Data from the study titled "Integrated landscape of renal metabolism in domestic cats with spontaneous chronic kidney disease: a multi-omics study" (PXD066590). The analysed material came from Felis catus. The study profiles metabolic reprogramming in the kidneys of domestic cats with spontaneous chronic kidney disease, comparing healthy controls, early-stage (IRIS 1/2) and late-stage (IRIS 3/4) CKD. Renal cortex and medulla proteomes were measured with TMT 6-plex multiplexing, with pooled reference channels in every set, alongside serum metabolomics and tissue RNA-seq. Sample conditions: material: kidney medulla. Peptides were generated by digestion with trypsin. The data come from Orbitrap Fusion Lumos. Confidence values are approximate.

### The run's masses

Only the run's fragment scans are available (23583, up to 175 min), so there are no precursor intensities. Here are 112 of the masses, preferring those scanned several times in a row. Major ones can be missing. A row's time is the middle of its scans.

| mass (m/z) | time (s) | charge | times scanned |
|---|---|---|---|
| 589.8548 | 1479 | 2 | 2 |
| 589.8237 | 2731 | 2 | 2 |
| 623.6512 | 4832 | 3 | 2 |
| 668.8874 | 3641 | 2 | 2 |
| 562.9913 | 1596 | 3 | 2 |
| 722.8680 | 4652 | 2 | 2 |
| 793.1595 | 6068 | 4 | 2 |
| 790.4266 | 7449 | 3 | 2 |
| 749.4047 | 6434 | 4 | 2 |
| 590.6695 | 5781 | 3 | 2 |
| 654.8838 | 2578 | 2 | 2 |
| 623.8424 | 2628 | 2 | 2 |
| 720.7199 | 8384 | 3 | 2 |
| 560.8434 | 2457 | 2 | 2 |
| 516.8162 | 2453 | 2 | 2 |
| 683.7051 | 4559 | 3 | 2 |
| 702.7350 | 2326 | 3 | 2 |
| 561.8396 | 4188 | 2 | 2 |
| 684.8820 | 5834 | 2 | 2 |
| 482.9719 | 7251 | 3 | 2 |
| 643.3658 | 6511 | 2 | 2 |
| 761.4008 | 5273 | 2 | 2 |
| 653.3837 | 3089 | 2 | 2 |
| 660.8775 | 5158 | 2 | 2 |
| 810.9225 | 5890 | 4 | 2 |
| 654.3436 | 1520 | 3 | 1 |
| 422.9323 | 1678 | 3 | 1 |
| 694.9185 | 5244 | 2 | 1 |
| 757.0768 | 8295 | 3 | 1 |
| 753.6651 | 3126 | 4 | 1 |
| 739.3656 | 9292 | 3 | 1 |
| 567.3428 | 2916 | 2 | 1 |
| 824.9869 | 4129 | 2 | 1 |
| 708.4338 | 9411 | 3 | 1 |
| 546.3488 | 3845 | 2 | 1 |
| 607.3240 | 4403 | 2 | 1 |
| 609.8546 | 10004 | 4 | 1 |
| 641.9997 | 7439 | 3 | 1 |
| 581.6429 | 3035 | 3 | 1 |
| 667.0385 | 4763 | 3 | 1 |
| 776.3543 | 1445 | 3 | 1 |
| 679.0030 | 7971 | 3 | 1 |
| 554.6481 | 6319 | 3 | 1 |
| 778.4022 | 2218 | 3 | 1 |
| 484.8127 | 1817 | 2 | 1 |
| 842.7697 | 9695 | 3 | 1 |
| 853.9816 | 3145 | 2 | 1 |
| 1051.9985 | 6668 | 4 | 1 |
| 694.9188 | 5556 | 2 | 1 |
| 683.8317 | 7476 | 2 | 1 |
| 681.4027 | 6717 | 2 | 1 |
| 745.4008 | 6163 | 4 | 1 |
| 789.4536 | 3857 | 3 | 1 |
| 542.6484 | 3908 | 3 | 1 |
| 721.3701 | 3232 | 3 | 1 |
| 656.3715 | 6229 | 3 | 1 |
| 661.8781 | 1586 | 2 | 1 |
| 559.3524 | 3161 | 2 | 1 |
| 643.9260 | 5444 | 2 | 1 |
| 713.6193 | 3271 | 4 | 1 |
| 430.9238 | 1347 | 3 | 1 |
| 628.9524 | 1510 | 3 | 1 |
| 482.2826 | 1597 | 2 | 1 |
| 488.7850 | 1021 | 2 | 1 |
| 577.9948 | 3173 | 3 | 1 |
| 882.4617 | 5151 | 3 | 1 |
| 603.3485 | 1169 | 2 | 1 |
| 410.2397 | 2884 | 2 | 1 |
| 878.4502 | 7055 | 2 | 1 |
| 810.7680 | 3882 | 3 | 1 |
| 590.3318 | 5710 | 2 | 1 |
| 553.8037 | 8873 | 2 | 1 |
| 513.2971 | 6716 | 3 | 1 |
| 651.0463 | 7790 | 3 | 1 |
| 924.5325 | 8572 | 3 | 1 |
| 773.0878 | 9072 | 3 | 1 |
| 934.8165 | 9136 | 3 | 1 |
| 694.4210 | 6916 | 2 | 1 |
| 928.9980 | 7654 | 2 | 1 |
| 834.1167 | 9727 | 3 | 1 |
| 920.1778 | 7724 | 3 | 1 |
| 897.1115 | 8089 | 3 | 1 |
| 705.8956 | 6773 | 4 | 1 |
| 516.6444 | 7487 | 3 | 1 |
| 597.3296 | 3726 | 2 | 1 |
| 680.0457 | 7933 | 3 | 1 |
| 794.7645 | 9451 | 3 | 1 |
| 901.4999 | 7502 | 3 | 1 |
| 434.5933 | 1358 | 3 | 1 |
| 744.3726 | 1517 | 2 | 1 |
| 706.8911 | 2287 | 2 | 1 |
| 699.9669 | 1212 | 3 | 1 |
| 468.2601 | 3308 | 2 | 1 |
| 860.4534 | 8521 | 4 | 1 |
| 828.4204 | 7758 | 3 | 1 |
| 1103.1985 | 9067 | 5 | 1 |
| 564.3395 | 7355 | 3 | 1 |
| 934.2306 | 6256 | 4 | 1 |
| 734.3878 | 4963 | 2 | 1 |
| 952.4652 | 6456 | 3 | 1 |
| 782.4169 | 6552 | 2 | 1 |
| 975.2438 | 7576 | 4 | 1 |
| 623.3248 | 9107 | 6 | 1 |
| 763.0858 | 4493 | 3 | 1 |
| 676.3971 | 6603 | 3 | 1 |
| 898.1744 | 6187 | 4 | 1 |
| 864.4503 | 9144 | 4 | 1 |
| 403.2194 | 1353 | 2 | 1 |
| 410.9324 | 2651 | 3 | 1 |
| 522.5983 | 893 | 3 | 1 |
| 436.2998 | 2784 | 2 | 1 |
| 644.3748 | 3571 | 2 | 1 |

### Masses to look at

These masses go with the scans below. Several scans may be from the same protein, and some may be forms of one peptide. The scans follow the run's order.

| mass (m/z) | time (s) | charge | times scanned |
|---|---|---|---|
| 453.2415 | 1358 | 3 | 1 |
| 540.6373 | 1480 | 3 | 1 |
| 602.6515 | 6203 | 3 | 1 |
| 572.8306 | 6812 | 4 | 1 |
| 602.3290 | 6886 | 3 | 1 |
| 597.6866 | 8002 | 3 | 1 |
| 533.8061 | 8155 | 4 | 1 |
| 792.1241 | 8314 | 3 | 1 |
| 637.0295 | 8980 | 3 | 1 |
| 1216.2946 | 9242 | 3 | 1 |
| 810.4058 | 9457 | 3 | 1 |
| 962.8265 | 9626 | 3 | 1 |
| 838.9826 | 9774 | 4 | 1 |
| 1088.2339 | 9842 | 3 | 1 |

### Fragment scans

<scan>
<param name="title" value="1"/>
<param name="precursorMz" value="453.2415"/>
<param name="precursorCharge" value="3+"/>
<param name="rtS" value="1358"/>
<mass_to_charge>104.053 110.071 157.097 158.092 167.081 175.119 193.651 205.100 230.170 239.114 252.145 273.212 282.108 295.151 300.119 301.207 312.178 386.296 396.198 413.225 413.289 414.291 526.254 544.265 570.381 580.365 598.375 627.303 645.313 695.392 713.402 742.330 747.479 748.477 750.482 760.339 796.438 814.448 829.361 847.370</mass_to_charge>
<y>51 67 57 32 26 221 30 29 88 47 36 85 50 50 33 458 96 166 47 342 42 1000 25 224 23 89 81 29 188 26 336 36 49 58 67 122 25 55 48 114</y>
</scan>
ID: (+229.16)-AIPSDTMTHR
Probability: 99%
From: Inter-alpha-trypsin inhibitor heavy chain 4 (ITIH4, A0ABI7XZM6)
Identified fragments:
- b2, 414.291
- b1, 301.207
- y3, 413.225
- b5, 713.402
- y4, 544.265
- y1, 175.119
- y5, 645.313
- a2, 386.296
- y6, 760.339
- y7, 847.370
- y2, 312.178
- b4-H2O, 580.365
- whole tag, 230.170
- a1, 273.212
- b4, 598.375
- imm H, 110.071
- b6, 814.448
- imm M, 104.053
- y2-NH3, 295.151
- int PSD-H2O, 282.108
- y7-H2O, 829.361
- int TH, 239.114
- y3-NH3, 396.198
- y6-H2O, 742.330
- int PSD, 300.119
- y1-NH3, 158.092
- y5-H2O, 627.303
- b5-H2O, 695.392
- b6-H2O, 796.438
- y4-H2O, 526.254
- a4, 570.381

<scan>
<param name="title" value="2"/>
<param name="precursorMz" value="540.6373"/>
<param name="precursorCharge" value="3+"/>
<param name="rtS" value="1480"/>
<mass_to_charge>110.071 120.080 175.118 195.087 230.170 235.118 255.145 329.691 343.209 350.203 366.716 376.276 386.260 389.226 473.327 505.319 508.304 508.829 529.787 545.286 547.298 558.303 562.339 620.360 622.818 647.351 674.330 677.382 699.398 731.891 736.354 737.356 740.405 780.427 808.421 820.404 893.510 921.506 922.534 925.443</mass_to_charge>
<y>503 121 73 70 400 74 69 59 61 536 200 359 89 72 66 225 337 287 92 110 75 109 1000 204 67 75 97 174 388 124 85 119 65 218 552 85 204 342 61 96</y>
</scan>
ID: FK(+229.16)DGMLHGEK(+229.16)
Probability: 99%
From: Beta-2-glycoprotein 1 (APOH, A0ABI7X0U0)
Identified fragments:
- y3, 562.339
- b5, 808.421
- y4(2+), 350.203
- imm H, 110.071
- whole tag, 230.170
- y4, 699.398
- y1, 376.276
- b6, 921.506
- y2, 505.319
- a5, 780.427
- a6, 893.510
- b3, 620.360
- b4, 677.382
- imm F, 120.080
- b7(2+), 529.787
- int HG, 195.087
- b9(2+), 622.818

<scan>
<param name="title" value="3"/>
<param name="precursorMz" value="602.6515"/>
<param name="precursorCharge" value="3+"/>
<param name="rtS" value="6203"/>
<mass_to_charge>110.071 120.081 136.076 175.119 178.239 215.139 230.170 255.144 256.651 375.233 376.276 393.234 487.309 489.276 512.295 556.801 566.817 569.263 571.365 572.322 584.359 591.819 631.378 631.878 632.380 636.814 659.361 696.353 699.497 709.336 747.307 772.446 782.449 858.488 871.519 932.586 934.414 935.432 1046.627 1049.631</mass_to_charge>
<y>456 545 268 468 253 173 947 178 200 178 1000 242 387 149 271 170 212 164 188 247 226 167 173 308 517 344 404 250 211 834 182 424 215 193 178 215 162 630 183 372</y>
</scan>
ID: (+229.16)-YSNDPEVLFHLSR
Probability: 99%
From: VWFA domain-containing protein (COL6A6, A0ABI7ZNB0)
Identified fragments:
- whole tag, 230.170
- b4, 709.336
- b6, 935.432
- imm F, 120.081
- y1, 175.119
- imm H, 110.071
- y6, 772.446
- y5, 659.361
- y4, 512.295
- imm Y, 136.076
- b1, 393.234
- y4(2+), 256.651
- y7, 871.519
- y3, 375.233

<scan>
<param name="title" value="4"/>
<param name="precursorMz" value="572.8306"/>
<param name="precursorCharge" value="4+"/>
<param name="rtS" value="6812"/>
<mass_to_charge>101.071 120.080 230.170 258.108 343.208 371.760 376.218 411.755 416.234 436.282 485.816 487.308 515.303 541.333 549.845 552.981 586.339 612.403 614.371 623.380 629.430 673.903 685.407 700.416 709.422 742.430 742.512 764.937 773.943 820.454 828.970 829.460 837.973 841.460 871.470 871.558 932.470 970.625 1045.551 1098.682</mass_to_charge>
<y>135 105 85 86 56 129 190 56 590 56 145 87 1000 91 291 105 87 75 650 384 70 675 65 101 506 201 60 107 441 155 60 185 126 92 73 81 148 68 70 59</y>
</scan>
ID: (+229.16)-ADVVQEATFQVELPK(+229.16)R
Probability: 99%
From: Inter-alpha-trypsin inhibitor heavy chain 4 (ITIH4, A0ABI7XZM6)
Identified fragments:
- b3, 515.303
- y9(2+), 673.903
- b4, 614.371
- b2, 416.234
- y10(2+), 709.422
- y11(2+), 773.943
- y8(2+), 623.380
- y7(2+), 549.845
- b5, 742.430
- y12-NH3(2+), 829.460
- y6(2+), 485.816
- imm Q, 101.071
- y4(2+), 371.760
- y12(2+), 837.973
- y11-H2O(2+), 764.937
- imm F, 120.080
- y10-H2O(2+), 700.416
- y7-NH3(2+), 541.333
- a3, 487.308
- int QE, 258.108
- whole tag, 230.170
- y5, 871.558
- y3-NH3, 612.403
- b6, 871.470
- y3, 629.430
- y6, 970.625
- y4, 742.512
- y12-H2O(2+), 828.970
- y7, 1098.682
- y5(2+), 436.282

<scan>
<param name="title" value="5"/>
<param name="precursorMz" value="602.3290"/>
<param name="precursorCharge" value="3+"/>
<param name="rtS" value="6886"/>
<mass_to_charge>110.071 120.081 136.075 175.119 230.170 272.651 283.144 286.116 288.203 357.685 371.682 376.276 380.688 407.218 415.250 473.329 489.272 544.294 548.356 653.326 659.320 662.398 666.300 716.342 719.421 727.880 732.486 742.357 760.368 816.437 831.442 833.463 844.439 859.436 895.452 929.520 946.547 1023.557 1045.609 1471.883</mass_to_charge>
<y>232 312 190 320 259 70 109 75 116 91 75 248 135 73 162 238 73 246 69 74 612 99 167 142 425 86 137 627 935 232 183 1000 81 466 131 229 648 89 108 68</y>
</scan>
ID: (+229.16)-GQEDTVLNGNFIIR
Probability: 99%
From: Inter-alpha-trypsin inhibitor heavy chain 4 (ITIH4, A0ABI7XZM6)
Identified fragments:
- y7, 833.463
- b5, 760.368
- y8, 946.547
- b5-H2O, 742.357
- b4, 659.320
- b6, 859.436
- y6, 719.421
- y1, 175.119
- imm F, 120.081
- whole tag, 230.170
- b3, 544.294
- y7-NH3, 816.437
- y8-NH3, 929.520
- a6, 831.442
- b2, 415.250
- y2, 288.203
- y9, 1045.609
- y5, 662.398
- int NGN, 286.116
- y4, 548.356

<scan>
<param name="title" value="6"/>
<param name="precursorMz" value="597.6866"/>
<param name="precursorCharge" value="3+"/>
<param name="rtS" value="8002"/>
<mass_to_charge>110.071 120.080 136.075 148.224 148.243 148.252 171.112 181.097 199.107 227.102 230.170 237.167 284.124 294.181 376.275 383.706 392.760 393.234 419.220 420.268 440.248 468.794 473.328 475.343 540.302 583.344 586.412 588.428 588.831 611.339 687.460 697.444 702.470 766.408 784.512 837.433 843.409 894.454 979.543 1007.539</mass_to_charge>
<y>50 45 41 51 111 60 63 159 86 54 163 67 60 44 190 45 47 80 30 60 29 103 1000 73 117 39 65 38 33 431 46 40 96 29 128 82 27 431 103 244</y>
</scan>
ID: (+229.16)-YFAPEGLPTIPK(+229.16)
Probability: 99%
From: Inter-alpha-trypsin inhibitor heavy chain 4 (ITIH4, A0ABI7XZM6)
Identified fragments:
- y2, 473.328
- b3, 611.339
- b6, 894.454
- b7, 1007.539
- y1, 376.275
- whole tag, 230.170
- int PT-H2O, 181.097
- y5, 784.512
- b2, 540.302
- a7, 979.543
- int PT, 199.107
- b5, 837.433
- b1, 393.234
- y2(2+), 237.167
- y3, 586.412
- int GL, 171.112
- int PEG, 284.124
- int PE, 227.102
- y5(2+), 392.760
- y4, 687.460
- imm F, 120.080
- imm Y, 136.075
- a3, 583.344

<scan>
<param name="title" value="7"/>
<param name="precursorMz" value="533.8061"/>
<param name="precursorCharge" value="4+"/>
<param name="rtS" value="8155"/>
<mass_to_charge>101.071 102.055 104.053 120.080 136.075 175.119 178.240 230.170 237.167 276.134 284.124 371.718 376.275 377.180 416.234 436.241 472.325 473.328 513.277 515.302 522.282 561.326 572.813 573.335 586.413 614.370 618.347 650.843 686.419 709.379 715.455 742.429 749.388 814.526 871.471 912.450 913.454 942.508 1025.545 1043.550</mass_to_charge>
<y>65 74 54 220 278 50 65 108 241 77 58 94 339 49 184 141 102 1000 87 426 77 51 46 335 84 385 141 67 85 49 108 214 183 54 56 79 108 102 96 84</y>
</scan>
Relative to scan 4, this peptide measures about 156.10 Da lighter. The peaks in common include scan 4's b2, b3, b4, b5 and b6. Moved by the same mass: that scan's y3 to 473.328 (y2 here), y4 to 586.413 (y3 here), y5 to 715.455 (y4 here), y6 to 814.526 (y5 here).
ID: (+229.16)-ADVVQEATFQVELPK(+229.16)
Probability: 99%
From: Inter-alpha-trypsin inhibitor heavy chain 4 (ITIH4, A0ABI7XZM6)
Identified fragments:
- y2, 473.328
- b3, 515.302
- b4, 614.370
- y1, 376.275
- y2(2+), 237.167
- imm F, 120.080
- b5, 742.429
- b2, 416.234
- whole tag, 230.170
- y4, 715.455
- b7, 942.508
- b8-H2O, 1025.545
- b8, 1043.550
- y3, 586.413
- int FQ, 276.134
- imm E, 102.055
- imm Q, 101.071
- b6, 871.471
- y5, 814.526
- int TFQ, 377.180

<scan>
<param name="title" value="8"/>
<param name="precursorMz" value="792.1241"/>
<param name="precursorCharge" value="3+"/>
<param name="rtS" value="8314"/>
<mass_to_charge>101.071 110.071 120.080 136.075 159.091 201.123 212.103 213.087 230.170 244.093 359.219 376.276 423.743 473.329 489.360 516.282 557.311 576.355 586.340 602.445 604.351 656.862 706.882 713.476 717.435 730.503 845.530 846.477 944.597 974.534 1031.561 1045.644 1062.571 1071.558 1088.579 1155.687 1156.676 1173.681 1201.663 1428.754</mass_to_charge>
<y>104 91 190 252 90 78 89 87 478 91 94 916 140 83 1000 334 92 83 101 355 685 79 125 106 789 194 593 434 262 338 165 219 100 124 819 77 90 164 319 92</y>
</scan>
ID: (+229.16)-STSVIEQGGIQTVDQLIK(+229.16)
Probability: 99%
From: BRO1 domain-containing protein (PDCD6IP, A0ABI7WBL9)
Identified fragments:
- y2, 489.360
- y1, 376.276
- b9, 1088.579
- b5, 717.435
- b4, 604.351
- y5, 845.530
- whole tag, 230.170
- b6, 846.477
- y3, 602.445
- b7, 974.534
- b10, 1201.663
- y6, 944.597
- y7, 1045.644
- y4, 730.503
- b8, 1031.561
- b9-NH3, 1071.558
- y4-NH3, 713.476
- imm Q, 101.071
- b4-H2O, 586.340
- int DQ, 244.093
- y8-NH3, 1156.676
- a4, 576.355
- int TV, 201.123
- y8-H2O, 1155.687

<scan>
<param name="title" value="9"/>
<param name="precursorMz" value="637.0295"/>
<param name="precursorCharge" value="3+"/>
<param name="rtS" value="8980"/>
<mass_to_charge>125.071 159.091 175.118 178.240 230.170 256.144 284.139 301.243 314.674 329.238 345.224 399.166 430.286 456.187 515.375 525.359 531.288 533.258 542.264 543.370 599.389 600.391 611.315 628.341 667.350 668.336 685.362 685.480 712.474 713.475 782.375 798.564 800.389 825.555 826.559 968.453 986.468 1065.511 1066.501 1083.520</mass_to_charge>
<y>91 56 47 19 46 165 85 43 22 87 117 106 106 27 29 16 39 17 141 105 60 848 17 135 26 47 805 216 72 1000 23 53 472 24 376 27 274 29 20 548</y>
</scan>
ID: (+229.16)-VTIGLLPWDGPGEGLR
Probability: 99%
From: Inter-alpha-trypsin inhibitor heavy chain 4 (ITIH4, A0ABI7XZM6)
Identified fragments:
- b5, 713.475
- b4, 600.391
- y7, 685.362
- y10, 1083.520
- y8, 800.389
- b6, 826.559
- y9, 986.468
- a5, 685.480
- int PW-CO, 256.144
- y10(2+), 542.264
- y6, 628.341
- y3, 345.224
- int PWD, 399.166
- b2, 430.286
- b3, 543.370
- b1, 329.238
- int PW, 284.139
- imm W, 159.091
- a6, 798.564
- y1, 175.118
- y7-NH3, 668.336
- whole tag, 230.170
- a1, 301.243
- y5, 531.288
- y10-H2O, 1065.511
- a3, 515.375
- y9-H2O, 968.453
- int PWDG, 456.187
- y7-H2O, 667.350
- y8-H2O, 782.375
- y6(2+), 314.674
- y10-NH3, 1066.501
- y6-NH3, 611.315
- y10-H2O(2+), 533.258
- b3-H2O, 525.359

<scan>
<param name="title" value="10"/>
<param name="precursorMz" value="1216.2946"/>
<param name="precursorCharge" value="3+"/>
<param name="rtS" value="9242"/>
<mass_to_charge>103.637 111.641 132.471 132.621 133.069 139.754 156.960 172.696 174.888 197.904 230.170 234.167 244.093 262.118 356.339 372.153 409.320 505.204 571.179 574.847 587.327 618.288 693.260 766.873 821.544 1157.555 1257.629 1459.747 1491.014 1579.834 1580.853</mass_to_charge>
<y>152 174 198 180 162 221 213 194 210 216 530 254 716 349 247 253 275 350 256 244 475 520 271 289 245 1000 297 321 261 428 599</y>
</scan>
ID: DQFNLISFSGDATQWK(+229.16)PLLVPASAEDVNQAR
Probability: 60%
From: Inter-alpha-trypsin inhibitor heavy chain 4 (ITIH4, A0ABI7XZM6), if the peptide is right
Identified fragments:
- y11, 1157.555
- b2, 244.093
- whole tag, 230.170
- b5, 618.288
- y5, 587.327
- y15, 1579.834
- b4, 505.204

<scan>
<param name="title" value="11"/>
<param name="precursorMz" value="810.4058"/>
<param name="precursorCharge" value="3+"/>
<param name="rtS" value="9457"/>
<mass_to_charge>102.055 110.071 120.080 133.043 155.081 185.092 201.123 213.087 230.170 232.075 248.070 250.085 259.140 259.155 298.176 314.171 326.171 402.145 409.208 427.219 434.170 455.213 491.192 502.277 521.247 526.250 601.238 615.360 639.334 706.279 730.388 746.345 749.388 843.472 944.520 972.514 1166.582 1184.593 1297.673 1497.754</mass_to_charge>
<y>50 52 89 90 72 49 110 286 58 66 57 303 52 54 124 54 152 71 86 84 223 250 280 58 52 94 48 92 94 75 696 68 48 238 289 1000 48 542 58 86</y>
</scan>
ID: RFPTIDIEPDIEALLSQGPSC(+57.02)A
Probability: 99%
From: Glutathione peroxidase (GPX1, A0ABI7ZUJ8)
Identified fragments:
- b8, 972.514
- b6, 730.388
- b10, 1184.593
- y2, 250.085
- a8, 944.520
- int PD, 213.087
- y5, 491.192
- int DIEP, 455.213
- b7, 843.472
- y4, 434.170
- int PDI, 326.171
- int LS, 201.123
- int PDIEA, 526.250
- int PDIEAL, 639.334
- b5, 615.360
- imm C(cam), 133.043
- imm F, 120.080
- b13, 1497.754
- int PTID, 427.219
- y7, 706.279
- int GP, 155.081
- int GPSC(+57.02), 402.145
- y2-H2O, 232.075
- b4, 502.277
- b11, 1297.673
- int SC(+57.02), 248.070
- int IEA, 314.171
- imm E, 102.055
- int PS, 185.092
- b10-H2O, 1166.582
- b13(2+), 749.388
- y6-H2O, 601.238

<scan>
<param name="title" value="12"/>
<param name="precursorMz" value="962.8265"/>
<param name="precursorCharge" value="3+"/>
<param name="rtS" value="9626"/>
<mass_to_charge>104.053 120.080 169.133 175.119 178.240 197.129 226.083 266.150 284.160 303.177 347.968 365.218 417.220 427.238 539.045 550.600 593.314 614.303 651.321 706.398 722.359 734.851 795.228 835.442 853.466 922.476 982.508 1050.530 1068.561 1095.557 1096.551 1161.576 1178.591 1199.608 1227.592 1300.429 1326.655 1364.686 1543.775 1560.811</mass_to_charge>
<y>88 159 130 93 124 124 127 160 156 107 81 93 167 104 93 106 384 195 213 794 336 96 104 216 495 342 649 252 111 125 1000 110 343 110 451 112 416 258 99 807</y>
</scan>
ID: (+229.16)-FTDLFENMVPVSVQQSLAAYNQR
Probability: 99%
From: BRO1 domain-containing protein (PDCD6IP, A0ABI7WBL9)
Identified fragments:
- b7, 1096.551
- y14, 1560.811
- b4, 706.398
- b6, 982.508
- b5, 853.466
- b8, 1227.592
- b9, 1326.655
- b3, 593.314
- y10, 1178.591
- y8, 922.476
- y6, 722.359
- y12, 1364.686
- y9, 1050.530
- y7, 835.442
- y5, 651.321
- y3, 417.220
- int PVS-H2O, 266.150
- imm F, 120.080
- int PVS, 284.160
- int VP-CO, 169.133
- int VP, 197.129
- a7, 1068.561
- y2, 303.177
- int MVPV, 427.238
- y14-NH3, 1543.775
- y1, 175.119
- imm M, 104.053

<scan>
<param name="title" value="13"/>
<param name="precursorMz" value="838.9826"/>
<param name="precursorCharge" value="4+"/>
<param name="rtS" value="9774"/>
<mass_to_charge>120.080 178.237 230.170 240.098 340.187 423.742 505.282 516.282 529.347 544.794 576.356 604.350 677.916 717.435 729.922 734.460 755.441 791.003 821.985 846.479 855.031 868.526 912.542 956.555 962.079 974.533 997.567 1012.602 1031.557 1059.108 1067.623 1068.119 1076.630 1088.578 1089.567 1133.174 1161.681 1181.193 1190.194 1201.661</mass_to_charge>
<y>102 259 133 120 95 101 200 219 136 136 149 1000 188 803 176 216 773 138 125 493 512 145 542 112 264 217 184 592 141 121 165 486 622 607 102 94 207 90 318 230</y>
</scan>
Relative to scan 8, this peptide measures about 978.55 Da heavier. Shared peaks include that scan's b4, b5, b6, b7, b8, b9 and b10.
ID: (+229.16)-STSVIEQGGIQTVDQLIK(+229.16)ELPELLQR
Probability: 99%
From: BRO1 domain-containing protein (PDCD6IP, A0ABI7WBL9)
Identified fragments:
- b4, 604.350
- b5, 717.435
- y6, 755.441
- y16(2+), 1076.630
- b9, 1088.578
- y15(2+), 1012.602
- y13(2+), 912.542
- y12(2+), 855.031
- b6, 846.479
- y16-NH3(2+), 1068.119
- y19(2+), 1190.194
- y14(2+), 962.079
- b10, 1201.661
- b7, 974.533
- y10(2+), 734.460
- y18(2+), 1161.681
- b3, 505.282
- y9(2+), 677.916
- y8, 997.567
- y16-H2O(2+), 1067.623
- a4, 576.356
- y7, 868.526
- b8, 1031.557
- y11(2+), 791.003
- y4, 529.347
- whole tag, 230.170
- int ELP, 340.187
- y17(2+), 1133.174
- y19-H2O(2+), 1181.193

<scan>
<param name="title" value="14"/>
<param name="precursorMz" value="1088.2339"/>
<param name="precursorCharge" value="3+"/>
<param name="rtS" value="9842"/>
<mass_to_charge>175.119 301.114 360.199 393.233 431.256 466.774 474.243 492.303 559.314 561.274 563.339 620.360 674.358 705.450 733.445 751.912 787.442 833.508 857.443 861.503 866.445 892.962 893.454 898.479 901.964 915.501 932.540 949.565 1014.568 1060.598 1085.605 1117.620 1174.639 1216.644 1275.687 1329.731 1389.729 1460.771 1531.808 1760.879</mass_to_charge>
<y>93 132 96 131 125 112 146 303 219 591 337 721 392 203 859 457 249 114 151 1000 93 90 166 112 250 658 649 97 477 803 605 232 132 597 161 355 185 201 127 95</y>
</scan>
ID: (+229.16)-YVAGIQAQGGTNINDAMLMAVQLLSNANR
Probability: 99%
From: Inter-alpha-trypsin inhibitor heavy chain 4 (ITIH4, A0ABI7XZM6)
Identified fragments:
- b6, 861.503
- b5, 733.445
- b8, 1060.598
- b4, 620.360
- y8, 915.501
- b7, 932.540
- y10, 1085.605
- y11, 1216.644
- y5, 561.274
- y9, 1014.568
- y6, 674.358
- y12, 1329.731
- b3, 563.339
- b2, 492.303
- y7, 787.442
- b9, 1117.620
- a5, 705.450
- y13, 1460.771
- b12, 1389.729
- b11, 1275.687
- y4, 474.243
- int NDA, 301.114
- b10, 1174.639
- b1, 393.233
- y14, 1531.808
- a6, 833.508
- y8-NH3, 898.479
- y3, 360.199
- y16, 1760.879
- y1, 175.119

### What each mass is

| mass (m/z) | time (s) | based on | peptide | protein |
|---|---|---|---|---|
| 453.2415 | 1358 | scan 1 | (+229.16)-AIPSDTMTHR | ITIH4 |
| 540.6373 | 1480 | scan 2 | FK(+229.16)DGMLHGEK(+229.16) | APOH |
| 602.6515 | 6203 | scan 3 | (+229.16)-YSNDPEVLFHLSR | COL6A6 |
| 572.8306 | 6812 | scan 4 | (+229.16)-ADVVQEATFQVELPK(+229.16)R | ITIH4 |
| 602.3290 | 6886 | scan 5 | (+229.16)-GQEDTVLNGNFIIR | ITIH4 |
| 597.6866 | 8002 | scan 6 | (+229.16)-YFAPEGLPTIPK(+229.16) | ITIH4 |
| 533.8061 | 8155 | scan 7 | (+229.16)-ADVVQEATFQVELPK(+229.16) | ITIH4 |
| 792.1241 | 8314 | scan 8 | (+229.16)-STSVIEQGGIQTVDQLIK(+229.16) | PDCD6IP |
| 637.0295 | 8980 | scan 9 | (+229.16)-VTIGLLPWDGPGEGLR | ITIH4 |
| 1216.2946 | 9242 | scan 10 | DQFNLISFSGDATQWK(+229.16)PLLVPASAEDVNQAR (uncertain) | ITIH4, if the peptide is right |
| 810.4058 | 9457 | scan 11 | RFPTIDIEPDIEALLSQGPSC(+57.02)A | GPX1 |
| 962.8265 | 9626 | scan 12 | (+229.16)-FTDLFENMVPVSVQQSLAAYNQR | PDCD6IP |
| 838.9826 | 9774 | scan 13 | (+229.16)-STSVIEQGGIQTVDQLIK(+229.16)ELPELLQR | PDCD6IP |
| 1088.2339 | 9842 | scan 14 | (+229.16)-YVAGIQAQGGTNINDAMLMAVQLLSNANR | ITIH4 |

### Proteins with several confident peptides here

- Scans 1, 4, 5, 6, 7, 9 and 14: 7 peptides of Inter-alpha-trypsin inhibitor heavy chain 4 (ITIH4, A0ABI7XZM6). These scans cover residues 116-131, 281-294, 316-327, 394-422, 752-761 and 901-916 of its 988 residues. Scan 10 may belong here too.
- Scans 8, 12 and 13: 3 peptides of BRO1 domain-containing protein (PDCD6IP, A0ABI7WBL9). These scans cover residues 356-378 and 426-451 of its 882 residues.